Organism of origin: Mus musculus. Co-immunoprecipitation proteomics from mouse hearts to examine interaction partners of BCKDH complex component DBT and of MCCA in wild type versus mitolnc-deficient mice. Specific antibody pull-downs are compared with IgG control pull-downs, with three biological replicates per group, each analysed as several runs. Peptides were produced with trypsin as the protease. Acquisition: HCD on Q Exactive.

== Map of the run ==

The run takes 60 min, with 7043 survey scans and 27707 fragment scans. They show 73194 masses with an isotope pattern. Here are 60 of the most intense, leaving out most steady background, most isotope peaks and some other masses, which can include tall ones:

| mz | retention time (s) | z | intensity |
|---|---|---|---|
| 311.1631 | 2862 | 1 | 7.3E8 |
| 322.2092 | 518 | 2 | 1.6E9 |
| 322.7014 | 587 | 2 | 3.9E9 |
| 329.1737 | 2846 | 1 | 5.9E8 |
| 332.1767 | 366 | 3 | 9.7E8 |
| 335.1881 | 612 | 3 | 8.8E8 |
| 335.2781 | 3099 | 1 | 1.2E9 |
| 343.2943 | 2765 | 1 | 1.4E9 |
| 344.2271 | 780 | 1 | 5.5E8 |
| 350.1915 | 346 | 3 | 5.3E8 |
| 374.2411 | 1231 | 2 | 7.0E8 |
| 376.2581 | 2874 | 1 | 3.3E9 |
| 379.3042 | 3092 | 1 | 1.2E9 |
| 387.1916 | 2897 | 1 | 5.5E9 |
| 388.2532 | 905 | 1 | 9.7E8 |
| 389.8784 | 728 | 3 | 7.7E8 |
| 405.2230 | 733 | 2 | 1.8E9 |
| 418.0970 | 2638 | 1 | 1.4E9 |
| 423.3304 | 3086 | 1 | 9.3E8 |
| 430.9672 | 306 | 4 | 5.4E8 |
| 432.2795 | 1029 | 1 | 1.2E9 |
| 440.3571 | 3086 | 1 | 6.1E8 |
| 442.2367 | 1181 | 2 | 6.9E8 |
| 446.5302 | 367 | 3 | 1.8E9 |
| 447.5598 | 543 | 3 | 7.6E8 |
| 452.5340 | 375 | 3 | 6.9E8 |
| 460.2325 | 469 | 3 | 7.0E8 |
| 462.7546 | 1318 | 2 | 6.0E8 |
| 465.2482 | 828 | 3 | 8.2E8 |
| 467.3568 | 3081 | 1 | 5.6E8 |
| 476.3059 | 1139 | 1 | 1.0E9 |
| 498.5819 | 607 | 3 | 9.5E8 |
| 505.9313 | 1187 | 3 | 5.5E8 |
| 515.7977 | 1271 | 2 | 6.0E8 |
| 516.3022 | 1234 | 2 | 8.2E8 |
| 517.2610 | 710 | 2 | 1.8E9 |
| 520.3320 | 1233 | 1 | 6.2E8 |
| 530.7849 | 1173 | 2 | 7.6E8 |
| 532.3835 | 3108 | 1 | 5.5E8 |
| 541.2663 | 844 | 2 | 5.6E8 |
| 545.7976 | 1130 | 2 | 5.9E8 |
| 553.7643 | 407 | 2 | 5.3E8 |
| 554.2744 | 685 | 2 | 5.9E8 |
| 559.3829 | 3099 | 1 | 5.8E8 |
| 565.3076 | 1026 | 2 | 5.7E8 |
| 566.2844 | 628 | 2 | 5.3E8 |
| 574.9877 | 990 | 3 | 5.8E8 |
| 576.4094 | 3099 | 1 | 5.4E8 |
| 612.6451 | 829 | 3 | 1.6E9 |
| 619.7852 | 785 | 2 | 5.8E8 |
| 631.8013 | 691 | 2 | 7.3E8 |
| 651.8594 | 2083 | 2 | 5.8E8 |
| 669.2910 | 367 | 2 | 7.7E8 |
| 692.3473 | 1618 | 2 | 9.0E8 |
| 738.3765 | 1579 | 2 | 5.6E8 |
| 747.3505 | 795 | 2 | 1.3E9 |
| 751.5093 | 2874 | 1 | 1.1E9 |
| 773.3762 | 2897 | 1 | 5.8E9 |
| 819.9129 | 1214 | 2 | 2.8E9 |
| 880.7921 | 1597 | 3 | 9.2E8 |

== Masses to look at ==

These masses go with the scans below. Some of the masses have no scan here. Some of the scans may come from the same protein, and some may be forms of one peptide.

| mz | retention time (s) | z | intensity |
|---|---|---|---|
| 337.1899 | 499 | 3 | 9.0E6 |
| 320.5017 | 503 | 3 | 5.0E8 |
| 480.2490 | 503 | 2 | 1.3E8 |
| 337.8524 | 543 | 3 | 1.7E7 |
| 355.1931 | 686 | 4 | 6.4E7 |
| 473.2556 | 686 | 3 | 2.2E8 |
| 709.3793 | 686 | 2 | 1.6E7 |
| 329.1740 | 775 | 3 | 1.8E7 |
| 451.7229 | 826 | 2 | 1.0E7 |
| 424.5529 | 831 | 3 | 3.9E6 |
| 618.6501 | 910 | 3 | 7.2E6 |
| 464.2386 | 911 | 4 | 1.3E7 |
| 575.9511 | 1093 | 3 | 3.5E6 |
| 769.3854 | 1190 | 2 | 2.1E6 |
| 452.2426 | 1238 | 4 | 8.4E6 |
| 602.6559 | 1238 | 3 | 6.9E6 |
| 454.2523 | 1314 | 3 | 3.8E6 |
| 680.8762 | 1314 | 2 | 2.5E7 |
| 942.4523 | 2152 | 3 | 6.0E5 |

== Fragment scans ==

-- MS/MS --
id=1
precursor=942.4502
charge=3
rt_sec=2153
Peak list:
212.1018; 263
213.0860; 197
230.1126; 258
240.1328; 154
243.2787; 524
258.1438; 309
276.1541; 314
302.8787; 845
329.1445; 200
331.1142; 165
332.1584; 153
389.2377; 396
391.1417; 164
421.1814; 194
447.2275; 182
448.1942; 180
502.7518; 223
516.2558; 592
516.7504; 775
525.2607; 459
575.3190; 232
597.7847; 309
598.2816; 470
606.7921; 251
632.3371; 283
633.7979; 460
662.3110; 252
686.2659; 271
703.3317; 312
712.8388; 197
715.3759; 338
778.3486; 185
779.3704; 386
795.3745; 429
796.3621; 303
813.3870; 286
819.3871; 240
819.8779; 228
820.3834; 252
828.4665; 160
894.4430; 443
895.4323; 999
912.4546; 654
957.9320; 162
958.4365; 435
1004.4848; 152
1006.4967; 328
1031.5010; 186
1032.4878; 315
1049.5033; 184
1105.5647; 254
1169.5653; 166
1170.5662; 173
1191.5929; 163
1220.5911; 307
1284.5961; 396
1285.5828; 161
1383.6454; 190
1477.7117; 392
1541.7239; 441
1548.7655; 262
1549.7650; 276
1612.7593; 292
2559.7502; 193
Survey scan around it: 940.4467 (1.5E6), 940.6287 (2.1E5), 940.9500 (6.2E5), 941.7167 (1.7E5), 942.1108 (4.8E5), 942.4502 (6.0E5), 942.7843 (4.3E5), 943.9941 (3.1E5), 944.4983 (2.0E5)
Ions assigned: y2 +EK 276.1541, y3 +L 389.2377, y4 +W 575.3190, y5 +G 632.3371, y6 +M(ox) 779.3704, y8 +NI 1006.4967, y9 +Y 1169.5653, y10 +D 1284.5961, y11 +V 1383.6454, y13 +GT 1541.7239, y14 +A 1612.7593, b3 +QEA 329.1445, b7 813.3870, b8 +V 912.4546, b9 +H 1049.5033, b9^2 525.2607, b10^2 +Y 606.7921, y2-H2O 258.1438, y6-CH4SO 715.3759, y9-CH4SO 1105.5647, y10-CH4SO 1220.5911, y14-CH4SO 1548.7655, b4-H2O 448.1942, b7-H2O 795.3745, b7-NH3 796.3621, b8-H2O 894.4430, b8-NH3 895.4323, b9-H2O 1031.5010, b9-NH3 1032.4878, b9-H2O^2 516.2558, b9-NH3^2 516.7504, b10-H2O^2 597.7847, b10-NH3^2 598.2816, b11-NH3^2 633.7979, b12-NH3^2 662.3110, b13-NH3^2 712.8388, b15-H2O^2 819.3871, b15-NH3^2 819.8779, b17-H2O^2 957.9320, b17-NH3^2 958.4365, a2 230.1126, int. M(ox)GW 391.1417, b15-NH3^2 M+1 820.3834, y9 M+1 1170.5662, y14-CH4SO M+1 1549.7650
Call: QEAHFSLVHYAGTVDYNIM(ox)GWLEK picked at isotope +1, firm

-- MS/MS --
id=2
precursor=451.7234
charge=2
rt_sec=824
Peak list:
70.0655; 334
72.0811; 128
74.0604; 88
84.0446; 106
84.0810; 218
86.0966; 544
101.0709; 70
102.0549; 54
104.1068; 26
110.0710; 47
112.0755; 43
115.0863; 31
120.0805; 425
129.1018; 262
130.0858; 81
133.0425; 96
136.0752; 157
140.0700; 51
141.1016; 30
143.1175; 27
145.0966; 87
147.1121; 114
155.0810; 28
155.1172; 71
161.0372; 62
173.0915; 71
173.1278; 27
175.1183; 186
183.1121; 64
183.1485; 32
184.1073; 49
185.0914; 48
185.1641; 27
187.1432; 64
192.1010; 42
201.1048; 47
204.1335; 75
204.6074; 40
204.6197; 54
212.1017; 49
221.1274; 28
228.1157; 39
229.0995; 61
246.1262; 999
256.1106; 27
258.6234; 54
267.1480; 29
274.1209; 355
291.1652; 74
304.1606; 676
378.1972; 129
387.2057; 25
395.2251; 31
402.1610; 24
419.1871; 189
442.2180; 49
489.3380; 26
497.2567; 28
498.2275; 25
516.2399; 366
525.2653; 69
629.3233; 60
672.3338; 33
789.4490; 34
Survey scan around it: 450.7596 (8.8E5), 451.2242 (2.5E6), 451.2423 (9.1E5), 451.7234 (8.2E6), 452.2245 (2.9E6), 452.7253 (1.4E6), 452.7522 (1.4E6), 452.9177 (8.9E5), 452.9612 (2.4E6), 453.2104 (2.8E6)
Ions assigned: y1 +R 175.1183, y2 +E 304.1606, y3 +N(deam) 419.1871, y4 +P 516.2399, y4^2 258.6234, y5 +I 629.3233, b2 +C(cam)I 274.1209, b3 +I 387.2057, y3-NH3 402.1610, y4-H2O 498.2275, b2-H2O 256.1106, a1 133.0425, a2 246.1262, imm(P) 70.0655, imm(E-H2O) 84.0446, imm(L/I) 86.0966, imm(E) 102.0549
Call: C(cam)IIPN(deam)ER, firm

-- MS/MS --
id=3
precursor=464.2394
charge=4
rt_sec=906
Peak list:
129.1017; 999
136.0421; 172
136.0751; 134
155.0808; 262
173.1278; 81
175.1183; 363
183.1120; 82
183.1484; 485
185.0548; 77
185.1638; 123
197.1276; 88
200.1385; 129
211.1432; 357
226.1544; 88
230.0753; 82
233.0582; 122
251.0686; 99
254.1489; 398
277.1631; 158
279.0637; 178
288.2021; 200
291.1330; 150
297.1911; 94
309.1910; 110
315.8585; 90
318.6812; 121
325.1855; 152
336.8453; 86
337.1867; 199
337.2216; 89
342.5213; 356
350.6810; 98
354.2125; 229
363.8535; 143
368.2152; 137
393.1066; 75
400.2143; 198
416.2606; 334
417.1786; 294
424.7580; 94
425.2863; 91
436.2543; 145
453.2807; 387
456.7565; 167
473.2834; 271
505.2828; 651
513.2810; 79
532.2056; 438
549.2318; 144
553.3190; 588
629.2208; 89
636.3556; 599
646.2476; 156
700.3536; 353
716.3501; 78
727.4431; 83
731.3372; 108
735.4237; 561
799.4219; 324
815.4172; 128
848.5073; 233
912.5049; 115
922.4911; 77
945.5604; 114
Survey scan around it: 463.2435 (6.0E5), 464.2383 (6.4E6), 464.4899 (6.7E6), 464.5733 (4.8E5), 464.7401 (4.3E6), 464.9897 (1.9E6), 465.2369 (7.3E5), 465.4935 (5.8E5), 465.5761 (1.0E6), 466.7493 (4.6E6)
Ions assigned: y1 +R 175.1183, y2 +L 288.2021, y3 +Q 416.2606, y4 +H 553.3190, y4^2 277.1631, y5 +M(ox) 700.3536, y5^2 350.6810, y6 +V 799.4219, y6^2 400.2143, y7 +L 912.5049, y7^2 456.7565, y8^2 +P 505.2828, y8^3 337.1867, b2 +KA 200.1385, b3 +P 297.1911, b4 +G 354.2125, b5 +V 453.2807, b7 +M(diox)D 731.3372, y5-CH4SO 636.3556, y5-CH4SO^2 318.6812, y6-CH4SO 735.4237, y6-CH4SO^2 368.2152, y7-CH4SO 848.5073, y7-CH4SO^2 424.7580, y8-CH4SO 945.5604, y8-CH4SO^2 473.2834, b2-NH3 183.1120, b5-NH3 436.2543, a5 425.2863, int. PGV 254.1489, int. NPL 325.1855, int. M(diox)DN 393.1066, int. PGVM(diox) 417.1786, int. PGVM(diox)D 532.2056, int. PGVM(diox)DN 646.2476
Call: KAPGVM(diox)DNPLVM(ox)HQLR, good

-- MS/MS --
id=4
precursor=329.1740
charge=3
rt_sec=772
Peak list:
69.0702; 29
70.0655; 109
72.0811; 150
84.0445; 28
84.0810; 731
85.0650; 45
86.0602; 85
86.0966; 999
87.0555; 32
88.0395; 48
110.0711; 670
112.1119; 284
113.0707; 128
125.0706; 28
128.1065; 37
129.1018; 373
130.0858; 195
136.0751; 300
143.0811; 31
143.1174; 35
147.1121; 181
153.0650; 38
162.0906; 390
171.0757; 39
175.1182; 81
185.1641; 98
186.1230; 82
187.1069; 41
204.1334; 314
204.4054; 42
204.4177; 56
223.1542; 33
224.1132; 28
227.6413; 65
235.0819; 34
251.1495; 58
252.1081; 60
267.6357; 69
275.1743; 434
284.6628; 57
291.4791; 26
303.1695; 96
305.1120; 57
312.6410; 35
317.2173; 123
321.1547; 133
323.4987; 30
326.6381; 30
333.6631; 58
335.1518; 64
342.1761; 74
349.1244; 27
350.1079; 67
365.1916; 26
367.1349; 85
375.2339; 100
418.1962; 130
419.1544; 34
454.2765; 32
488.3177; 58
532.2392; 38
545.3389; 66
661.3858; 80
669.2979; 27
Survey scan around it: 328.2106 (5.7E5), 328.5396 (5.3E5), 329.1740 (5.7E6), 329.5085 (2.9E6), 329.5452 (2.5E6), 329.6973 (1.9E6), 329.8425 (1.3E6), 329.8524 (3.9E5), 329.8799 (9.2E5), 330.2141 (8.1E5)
Ions assigned: y1 +K 147.1121, y2 +G 204.1334, y3 +L 317.2173, y4 +H 454.2765, y4^2 227.6413, y5^2 +N 284.6628, y6^2 +D 342.1761, b2 +(+26)-LY 303.1695, b3 +D 418.1962, b4 +N 532.2392, b5 +H 669.2979, b5^2 335.1518, y1-H2O 129.1018, y1-NH3 130.0858, y2-H2O 186.1230, y2-NH3 187.1069, y6-NH3^2 333.6631, b5-NH3^2 326.6381, a1 112.1119, a2 275.1743, p-NH3^3 323.4987, int. HL-CO 223.1542, int. NH-CO 224.1132, int. HL 251.1495, int. NH 252.1081, int. NHL 365.1916, int. DNH 367.1349, imm(K-NH3) 84.0810, imm(L/I) 86.0966, imm(N) 87.0555, imm(D) 88.0395, imm(H) 110.0711, imm(Y) 136.0751
Call: (+26)-LYDNHLGK, good

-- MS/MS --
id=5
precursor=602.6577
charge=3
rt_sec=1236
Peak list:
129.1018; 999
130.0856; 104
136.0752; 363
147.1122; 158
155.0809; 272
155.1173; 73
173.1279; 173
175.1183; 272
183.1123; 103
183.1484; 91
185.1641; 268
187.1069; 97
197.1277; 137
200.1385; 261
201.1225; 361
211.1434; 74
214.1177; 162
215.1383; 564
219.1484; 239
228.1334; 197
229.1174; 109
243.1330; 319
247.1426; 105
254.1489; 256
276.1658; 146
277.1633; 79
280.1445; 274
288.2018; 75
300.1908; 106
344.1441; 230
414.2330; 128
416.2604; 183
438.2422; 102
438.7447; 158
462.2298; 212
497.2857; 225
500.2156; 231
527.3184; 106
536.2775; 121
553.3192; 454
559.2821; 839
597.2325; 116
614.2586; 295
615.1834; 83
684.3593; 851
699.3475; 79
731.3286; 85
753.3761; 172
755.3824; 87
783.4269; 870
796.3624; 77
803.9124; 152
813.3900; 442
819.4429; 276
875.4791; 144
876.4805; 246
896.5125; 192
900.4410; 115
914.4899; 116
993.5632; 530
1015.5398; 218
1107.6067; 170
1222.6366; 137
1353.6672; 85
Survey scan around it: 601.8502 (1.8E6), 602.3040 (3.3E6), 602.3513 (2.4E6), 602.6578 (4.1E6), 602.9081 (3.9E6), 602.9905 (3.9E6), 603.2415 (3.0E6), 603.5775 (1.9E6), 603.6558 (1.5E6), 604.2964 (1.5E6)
Compared with scan 3, this peptide measures about 47.98 Da lighter. Shared peaks include that scan's b2, y1, y2, y3, y4 and y4^2.
Ions assigned: y1 +R 175.1183, y2 +L 288.2018, y3 +Q 416.2604, y4 +H 553.3192, y4^2 277.1633, y5 +M 684.3593, y6 +V 783.4269, y7 +L 896.5125, y8 +P 993.5632, y8^2 497.2857, y9 +N 1107.6067, y10 +D 1222.6366, y11 +M 1353.6672, y13^2 +GV 755.3824, y14^2 +P 803.9124, y14^3 536.2775, b2 +KA 200.1385, b7 699.3475, b8 +N 813.3900, b2-NH3 183.1123, b8-NH3 796.3624, int. PGV 254.1489, int. PGVMD 500.2156, int. PGVMDN 614.2586
Call: KAPGVMDNPLVMHQLR, good

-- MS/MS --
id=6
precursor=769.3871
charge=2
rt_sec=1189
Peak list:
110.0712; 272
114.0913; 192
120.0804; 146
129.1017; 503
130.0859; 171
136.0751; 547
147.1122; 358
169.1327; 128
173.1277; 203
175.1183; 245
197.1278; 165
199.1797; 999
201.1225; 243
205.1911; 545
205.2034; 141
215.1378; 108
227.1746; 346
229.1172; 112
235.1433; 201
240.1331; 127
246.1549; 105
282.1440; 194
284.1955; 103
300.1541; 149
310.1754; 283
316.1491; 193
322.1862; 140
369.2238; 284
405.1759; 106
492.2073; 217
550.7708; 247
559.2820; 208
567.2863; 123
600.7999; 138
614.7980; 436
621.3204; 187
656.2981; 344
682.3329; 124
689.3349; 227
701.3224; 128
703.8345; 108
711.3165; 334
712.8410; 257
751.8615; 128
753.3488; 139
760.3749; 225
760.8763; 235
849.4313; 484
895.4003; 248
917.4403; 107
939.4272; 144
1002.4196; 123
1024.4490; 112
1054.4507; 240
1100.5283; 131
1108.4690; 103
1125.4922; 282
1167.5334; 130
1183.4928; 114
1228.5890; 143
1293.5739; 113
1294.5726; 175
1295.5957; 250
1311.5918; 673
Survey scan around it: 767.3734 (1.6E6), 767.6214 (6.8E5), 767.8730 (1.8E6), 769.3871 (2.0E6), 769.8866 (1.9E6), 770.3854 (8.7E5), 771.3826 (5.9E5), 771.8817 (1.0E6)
Ions assigned: y1 +K 147.1122, y2 +Y 310.1754, y5 +HNQ 689.3349, y7 +ID 917.4403, y8 +D(na) 1054.4507, y9 +L 1167.5334, y11 +GS 1311.5918, y11^2 656.2981, y12^2 +L 712.8410, b2 +LL 227.1746, b3 +G 284.1955, b6 +SLD(na) 621.3204, b8 +ID 849.4313, b10 +HN 1100.5283, b10^2 550.7708, b11 +Q 1228.5890, b11^2 614.7980, y1-H2O 129.1017, y1-NH3 130.0859, y11-H2O 1293.5739, y11-NH3 1294.5726, y12-H2O^2 703.8345, a2 199.1797, p-H2O^2 760.3749, int. SL-CO 173.1277, int. SL 201.1225, int. ID 229.1172, imm(H) 110.0712, imm(Y) 136.0751, p-H2O^2 M+1 760.8763
Call: LLGSLDIDHNQYK with a sodium ion in place of a proton (+21.982 Da) (unlocalised), good

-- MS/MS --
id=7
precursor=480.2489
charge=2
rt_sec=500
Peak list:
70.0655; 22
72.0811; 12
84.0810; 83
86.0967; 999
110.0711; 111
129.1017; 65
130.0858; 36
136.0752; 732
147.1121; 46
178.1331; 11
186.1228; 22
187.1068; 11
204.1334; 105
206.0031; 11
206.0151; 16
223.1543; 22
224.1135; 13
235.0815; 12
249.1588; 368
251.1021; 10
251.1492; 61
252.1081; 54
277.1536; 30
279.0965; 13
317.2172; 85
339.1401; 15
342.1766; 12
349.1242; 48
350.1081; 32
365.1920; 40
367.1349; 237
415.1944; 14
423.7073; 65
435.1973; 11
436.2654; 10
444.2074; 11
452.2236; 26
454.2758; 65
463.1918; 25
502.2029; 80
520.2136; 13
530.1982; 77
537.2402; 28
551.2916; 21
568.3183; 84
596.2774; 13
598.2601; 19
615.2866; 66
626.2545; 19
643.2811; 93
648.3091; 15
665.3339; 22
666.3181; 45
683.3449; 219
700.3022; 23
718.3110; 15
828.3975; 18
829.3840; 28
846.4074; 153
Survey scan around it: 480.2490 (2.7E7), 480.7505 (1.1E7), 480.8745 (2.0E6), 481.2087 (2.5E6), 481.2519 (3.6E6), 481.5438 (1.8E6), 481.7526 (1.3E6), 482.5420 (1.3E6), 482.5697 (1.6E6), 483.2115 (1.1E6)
Relative to scan 4, this peptide measures about 26.02 Da lighter. Shared peaks include scan 4's y1, y2, y3, y4 and y6^2. Moved by the same mass: that scan's b2 to 277.1536, b5 to 643.2811.
Ions assigned: y1 +K 147.1121, y2 +G 204.1334, y3 +L 317.2172, y4 +H 454.2758, y5 +N 568.3183, y6 +D 683.3449, y6^2 342.1766, y7 +Y 846.4074, y7^2 423.7073, b2 +LY 277.1536, b5 +DNH 643.2811, y1-H2O 129.1017, y1-NH3 130.0858, y2-H2O 186.1228, y2-NH3 187.1068, y4-H2O 436.2654, y5-NH3 551.2916, y6-H2O 665.3339, y6-NH3 666.3181, y7-H2O 828.3975, y7-NH3 829.3840, y7-NH3^2 415.1944, b5-NH3 626.2545, a2 249.1588, a5 615.2866, int. HL-CO 223.1543, int. NH-CO 224.1135, int. YD-CO 251.1021, int. HL 251.1492, int. NH 252.1081, int. YD 279.0965, int. NHL 365.1920, int. DNH 367.1349, int. YDNH 530.1982, imm(K-NH3) 84.0810, imm(L/I) 86.0967, imm(H) 110.0711, imm(Y) 136.0752
Call: LYDNHLGK, firm

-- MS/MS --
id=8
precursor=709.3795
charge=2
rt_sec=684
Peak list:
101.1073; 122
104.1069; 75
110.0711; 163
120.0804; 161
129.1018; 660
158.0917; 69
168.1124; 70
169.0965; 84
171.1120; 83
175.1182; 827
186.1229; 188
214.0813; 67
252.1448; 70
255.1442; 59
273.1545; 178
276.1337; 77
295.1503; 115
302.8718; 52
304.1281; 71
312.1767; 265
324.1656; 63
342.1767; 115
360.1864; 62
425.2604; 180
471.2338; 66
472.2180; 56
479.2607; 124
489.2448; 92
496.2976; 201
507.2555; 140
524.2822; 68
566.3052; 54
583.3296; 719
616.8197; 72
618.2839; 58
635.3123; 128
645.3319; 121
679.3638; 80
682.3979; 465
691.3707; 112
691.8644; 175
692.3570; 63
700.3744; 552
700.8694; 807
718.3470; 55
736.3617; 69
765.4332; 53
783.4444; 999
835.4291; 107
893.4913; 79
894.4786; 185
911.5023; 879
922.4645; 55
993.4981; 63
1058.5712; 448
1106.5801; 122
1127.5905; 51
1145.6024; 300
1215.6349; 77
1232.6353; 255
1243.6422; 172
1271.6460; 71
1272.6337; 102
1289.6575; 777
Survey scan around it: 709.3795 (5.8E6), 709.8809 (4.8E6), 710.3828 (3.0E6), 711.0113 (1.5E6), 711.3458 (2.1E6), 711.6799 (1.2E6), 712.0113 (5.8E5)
Ions assigned: y1 +R 175.1182, y2 +H 312.1767, y3 +L 425.2604, y4 +A 496.2976, y5 +S 583.3296, y6 +V 682.3979, y7 +T 783.4444, y8 +Q 911.5023, y9 +F 1058.5712, y10 +S 1145.6024, y11 +S 1232.6353, y11^2 616.8197, y12 +G 1289.6575, y12^2 645.3319, b2 +KG 186.1229, b3 +S 273.1545, b4 +S 360.1864, b5 +F 507.2555, b6 +Q 635.3123, b7 +T 736.3617, b8 +V 835.4291, b9 +S 922.4645, b10 +A 993.4981, b11 +L 1106.5801, b12 +H 1243.6422, y1-NH3 158.0917, y2-NH3 295.1503, y5-NH3 566.3052, y7-H2O 765.4332, y8-H2O 893.4913, y8-NH3 894.4786, y10-H2O 1127.5905, y12-H2O 1271.6460, y12-NH3 1272.6337, b2-H2O 168.1124, b2-NH3 169.0965, b3-H2O 255.1442, b4-H2O 342.1767, b5-H2O 489.2448, b6-NH3 618.2839, b7-H2O 718.3470, a1 101.1073, a5 479.2607, p-H2O^2 700.3744, p-NH3^2 700.8694, int. FQ 276.1337, imm(H) 110.0711, imm(F) 120.0804
Call: KGSSFQTVSALHR, firm

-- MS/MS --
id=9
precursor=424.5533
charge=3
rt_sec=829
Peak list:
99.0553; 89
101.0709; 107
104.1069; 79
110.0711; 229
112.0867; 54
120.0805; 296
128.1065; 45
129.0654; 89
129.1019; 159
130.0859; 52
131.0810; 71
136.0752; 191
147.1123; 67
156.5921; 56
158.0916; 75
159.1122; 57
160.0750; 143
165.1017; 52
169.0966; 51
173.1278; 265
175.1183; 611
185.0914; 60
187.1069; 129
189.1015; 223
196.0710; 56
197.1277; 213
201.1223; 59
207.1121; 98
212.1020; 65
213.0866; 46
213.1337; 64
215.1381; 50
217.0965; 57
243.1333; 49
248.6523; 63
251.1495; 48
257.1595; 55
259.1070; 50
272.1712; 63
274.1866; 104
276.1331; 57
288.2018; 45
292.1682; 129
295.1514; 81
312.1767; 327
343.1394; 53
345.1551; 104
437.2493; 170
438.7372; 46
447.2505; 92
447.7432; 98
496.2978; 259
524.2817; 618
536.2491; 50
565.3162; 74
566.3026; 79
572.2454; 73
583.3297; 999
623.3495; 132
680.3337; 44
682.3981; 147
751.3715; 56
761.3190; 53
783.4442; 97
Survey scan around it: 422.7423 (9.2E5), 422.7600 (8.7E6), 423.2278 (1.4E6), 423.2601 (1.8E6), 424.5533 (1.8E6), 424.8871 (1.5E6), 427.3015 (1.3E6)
Ions assigned: y1 +R 175.1183, y2 +H 312.1767, y2^2 156.5921, y3^2 +L 213.1337, y4 +A 496.2978, y4^2 248.6523, y5 +S 583.3297, y5^2 292.1682, y6 +V 682.3981, y7 +T 783.4442, y1-NH3 158.0916, y2-NH3 295.1514, y5-H2O 565.3162, y5-NH3 566.3026, y8-H2O^2 447.2505, y8-NH3^2 447.7432, b3-H2O 196.0710, b4-H2O 343.1394, b6-H2O 572.2454, int. VS-CO 159.1122, int. VS-H2O 169.0966, int. TV-CO 173.1278, int. VS 187.1069, int. S(-h2o)F-CO 189.1015, int. TV 201.1223, int. S(-h2o)F 217.0965, int. LH 251.1495, int. FQ 276.1331, int. S(-h2o)FQ 345.1551, imm(Q) 101.0709, imm(H) 110.0711, imm(R-NH3) 112.0867, imm(F) 120.0805
Call: GSS(-h2o)FQTVSALHR, tentative; else GS(-h2o)SFQTVSALHR, tentative

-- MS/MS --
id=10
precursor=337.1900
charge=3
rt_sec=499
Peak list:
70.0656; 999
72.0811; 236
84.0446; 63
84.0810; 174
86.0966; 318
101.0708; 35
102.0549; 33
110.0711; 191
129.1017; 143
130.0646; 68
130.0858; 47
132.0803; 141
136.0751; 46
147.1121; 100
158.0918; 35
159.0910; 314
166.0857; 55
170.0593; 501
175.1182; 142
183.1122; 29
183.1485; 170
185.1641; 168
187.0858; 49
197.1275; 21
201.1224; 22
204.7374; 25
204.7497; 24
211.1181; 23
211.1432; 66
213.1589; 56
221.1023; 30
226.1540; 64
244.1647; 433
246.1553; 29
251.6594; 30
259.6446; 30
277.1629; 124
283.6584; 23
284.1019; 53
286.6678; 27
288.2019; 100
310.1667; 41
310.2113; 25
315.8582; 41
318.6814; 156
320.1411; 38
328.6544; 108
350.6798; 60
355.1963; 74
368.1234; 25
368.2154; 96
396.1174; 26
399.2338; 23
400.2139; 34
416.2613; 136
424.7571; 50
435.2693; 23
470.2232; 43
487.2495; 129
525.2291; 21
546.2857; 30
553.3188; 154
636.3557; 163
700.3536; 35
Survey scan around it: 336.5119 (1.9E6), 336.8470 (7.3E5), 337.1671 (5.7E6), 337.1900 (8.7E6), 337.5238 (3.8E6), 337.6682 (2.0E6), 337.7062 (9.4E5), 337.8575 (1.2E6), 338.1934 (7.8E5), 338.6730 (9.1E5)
Against scan 5, the neutral mass is about 796.40 Da lighter. The peaks in common include that scan's y1, y2, y3, y4 and y4^2.
Ions assigned: y1 +R 175.1182, y2 +L 288.2019, y3 +Q 416.2613, y4 +H 553.3188, y4^2 277.1629, y5 +M(ox) 700.3536, y5^2 350.6798, y6^2 +V 400.2139, b2 +PL 211.1432, b3 +V 310.2113, y1-NH3 158.0918, y3-NH3 399.2338, y5-CH4SO 636.3557, y5-CH4SO^2 318.6814, y6-CH4SO^2 368.2154, a2 183.1485, p-CH4SO^3 315.8582, int. LV-CO 185.1641, int. LV 213.1589, imm(P) 70.0656, imm(V) 72.0811, imm(Q-NH3) 84.0446, imm(L/I) 86.0966, imm(Q) 101.0708, imm(H) 110.0711
Call: PLVM(ox)HQLR, firm

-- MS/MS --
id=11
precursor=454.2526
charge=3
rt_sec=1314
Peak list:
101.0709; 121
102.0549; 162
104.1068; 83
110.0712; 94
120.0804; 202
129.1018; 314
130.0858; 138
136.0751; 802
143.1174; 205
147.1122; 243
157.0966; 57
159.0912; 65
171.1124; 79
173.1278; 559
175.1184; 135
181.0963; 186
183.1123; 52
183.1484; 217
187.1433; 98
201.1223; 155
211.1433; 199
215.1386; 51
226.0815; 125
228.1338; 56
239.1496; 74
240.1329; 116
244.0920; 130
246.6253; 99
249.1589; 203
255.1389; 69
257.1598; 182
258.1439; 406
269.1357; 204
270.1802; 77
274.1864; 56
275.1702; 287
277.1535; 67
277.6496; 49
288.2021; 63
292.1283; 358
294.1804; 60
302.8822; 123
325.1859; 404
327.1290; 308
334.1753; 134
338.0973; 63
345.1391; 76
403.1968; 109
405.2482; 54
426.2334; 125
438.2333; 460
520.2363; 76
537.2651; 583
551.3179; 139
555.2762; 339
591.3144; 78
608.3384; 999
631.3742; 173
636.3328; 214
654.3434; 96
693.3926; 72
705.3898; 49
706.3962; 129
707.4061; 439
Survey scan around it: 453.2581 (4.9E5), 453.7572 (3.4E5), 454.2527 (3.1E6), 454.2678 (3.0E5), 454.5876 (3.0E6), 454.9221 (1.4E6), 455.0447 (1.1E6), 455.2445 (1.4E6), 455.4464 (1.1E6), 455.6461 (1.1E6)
Ions assigned: y1 +K 147.1122, y2 +Q 275.1702, y3 +Y 438.2333, y4 +L 551.3179, y5 +G 608.3384, y6 +V 707.4061, b2 +PL 211.1433, b3 +N 325.1859, b5 +ET 555.2762, b6 +V 654.3434, y1-H2O 129.1018, y1-NH3 130.0858, y2-H2O 257.1598, y2-NH3 258.1439, y5-NH3 591.3144, b5-H2O 537.2651, b6-H2O 636.3328, a2 183.1484, int. GL-CO 143.1174, int. VG 157.0966, int. GL 171.1124, int. TV-CO 173.1278, int. TV-H2O 183.1123, int. TV 201.1223, int. NE-H2O 226.0815, int. LN 228.1338, int. NE 244.0920, int. LY-CO 249.1589, int. VGL 270.1802, int. LY 277.1535, int. YQ 292.1283, int. NET-H2O 327.1290, int. GLY 334.1753, int. NET 345.1391, imm(Q) 101.0709, imm(E) 102.0549, imm(Y) 136.0751
Call: PLNETVVGLYQK, firm

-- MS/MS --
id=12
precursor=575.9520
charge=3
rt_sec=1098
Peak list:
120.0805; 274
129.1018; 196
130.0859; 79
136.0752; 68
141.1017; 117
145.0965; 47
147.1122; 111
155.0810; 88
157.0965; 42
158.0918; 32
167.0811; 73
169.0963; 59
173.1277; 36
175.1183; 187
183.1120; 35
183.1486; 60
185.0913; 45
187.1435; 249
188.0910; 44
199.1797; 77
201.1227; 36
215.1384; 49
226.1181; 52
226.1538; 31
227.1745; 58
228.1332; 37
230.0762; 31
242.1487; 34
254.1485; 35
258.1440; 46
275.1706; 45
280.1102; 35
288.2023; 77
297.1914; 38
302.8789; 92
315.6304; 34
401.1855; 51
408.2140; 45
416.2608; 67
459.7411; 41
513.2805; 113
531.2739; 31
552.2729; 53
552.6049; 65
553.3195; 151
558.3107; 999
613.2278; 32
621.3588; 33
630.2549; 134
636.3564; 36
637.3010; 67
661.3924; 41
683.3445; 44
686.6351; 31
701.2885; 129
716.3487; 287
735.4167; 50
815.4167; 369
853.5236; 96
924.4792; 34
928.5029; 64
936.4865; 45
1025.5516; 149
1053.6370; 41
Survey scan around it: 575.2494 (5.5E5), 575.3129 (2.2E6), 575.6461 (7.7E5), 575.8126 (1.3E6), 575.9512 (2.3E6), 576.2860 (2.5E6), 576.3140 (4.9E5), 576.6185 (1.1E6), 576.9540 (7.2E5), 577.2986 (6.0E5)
Compared with scan 3, the neutral mass is about 128.09 Da lighter. The peaks in common include scan 3's y1, y2, y3 and y4. Moved by the same mass: scan 3's b3 to 169.0963 (b2 here), b4 to 226.1181 (b3 here).
Ions assigned: y1 +R 175.1183, y2 +L 288.2023, y3 +Q 416.2608, y4 +H 553.3195, y5 +M(diox) 716.3487, y6 +V 815.4167, y6^2 408.2140, y7 +L 928.5029, y8 +P 1025.5516, y8^2 513.2805, y14^3 552.2729, b2 +AP 169.0963, b3 +G 226.1181, b7 701.2885, y1-NH3 158.0918, a2 141.1017, int. PGV 254.1485, int. PGVM(ox) 401.1855, int. PGVM(ox)DN 630.2549, y14^3 M+1 552.6049
Call: APGVM(ox)DNPLVM(diox)HQLR, fair; else AP(ox)GVMDNPLVM(diox)HQLR, speculative

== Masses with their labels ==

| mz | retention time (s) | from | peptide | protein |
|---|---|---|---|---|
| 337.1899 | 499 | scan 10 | PLVM(ox)HQLR | Myh6 (or a close relative) |
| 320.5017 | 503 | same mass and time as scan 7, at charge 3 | LYDNHLGK | Myh6 (or a close relative) |
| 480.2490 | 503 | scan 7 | LYDNHLGK | Myh6 (or a close relative) |
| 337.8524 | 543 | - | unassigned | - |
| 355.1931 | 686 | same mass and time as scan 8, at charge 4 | KGSSFQTVSALHR | Myh6 (or a close relative) |
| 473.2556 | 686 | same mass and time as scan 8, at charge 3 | KGSSFQTVSALHR | Myh6 (or a close relative) |
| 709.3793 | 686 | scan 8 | KGSSFQTVSALHR | Myh6 (or a close relative) |
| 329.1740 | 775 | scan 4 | (+26)-LYDNHLGK | Myh6 (or a close relative) |
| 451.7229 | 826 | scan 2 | C(cam)IIPN(deam)ER | Myh6 |
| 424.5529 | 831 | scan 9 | GSS(-h2o)FQTVSALHR (site uncertain) | Myh6 (or a close relative) |
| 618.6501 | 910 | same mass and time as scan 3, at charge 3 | KAPGVM(diox)DNPLVM(ox)HQLR | Myh6 |
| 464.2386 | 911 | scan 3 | KAPGVM(diox)DNPLVM(ox)HQLR | Myh6 |
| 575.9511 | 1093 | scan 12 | APGVM(ox)DNPLVM(diox)HQLR (site uncertain) | Myh6 |
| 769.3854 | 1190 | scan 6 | LLGSLDIDHNQYK, carrying a sodium ion in place of a proton (+21.982 Da) at an undetermined site | Myh6 (or a close relative) |
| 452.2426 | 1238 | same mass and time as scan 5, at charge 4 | KAPGVMDNPLVMHQLR | Myh6 |
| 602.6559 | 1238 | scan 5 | KAPGVMDNPLVMHQLR | Myh6 |
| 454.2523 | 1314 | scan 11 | PLNETVVGLYQK | Myh6 (or a close relative) |
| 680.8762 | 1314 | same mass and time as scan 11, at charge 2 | PLNETVVGLYQK | Myh6 (or a close relative) |
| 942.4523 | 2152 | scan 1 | QEAHFSLVHYAGTVDYNIM(ox)GWLEK picked at isotope +1 | Myh6 |

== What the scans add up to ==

- Scans 1, 2, 3, 4, 5, 6, 7, 8, 9, 10, 11 and 12: 10 peptides of Myosin-6 (Myh6, Q02566). These scans cover residues 553-560, 574-597, 601-612, 642-654, 674-696 and 747-759 of its 1938 residues. 6 of the peptides could also come from a close relative.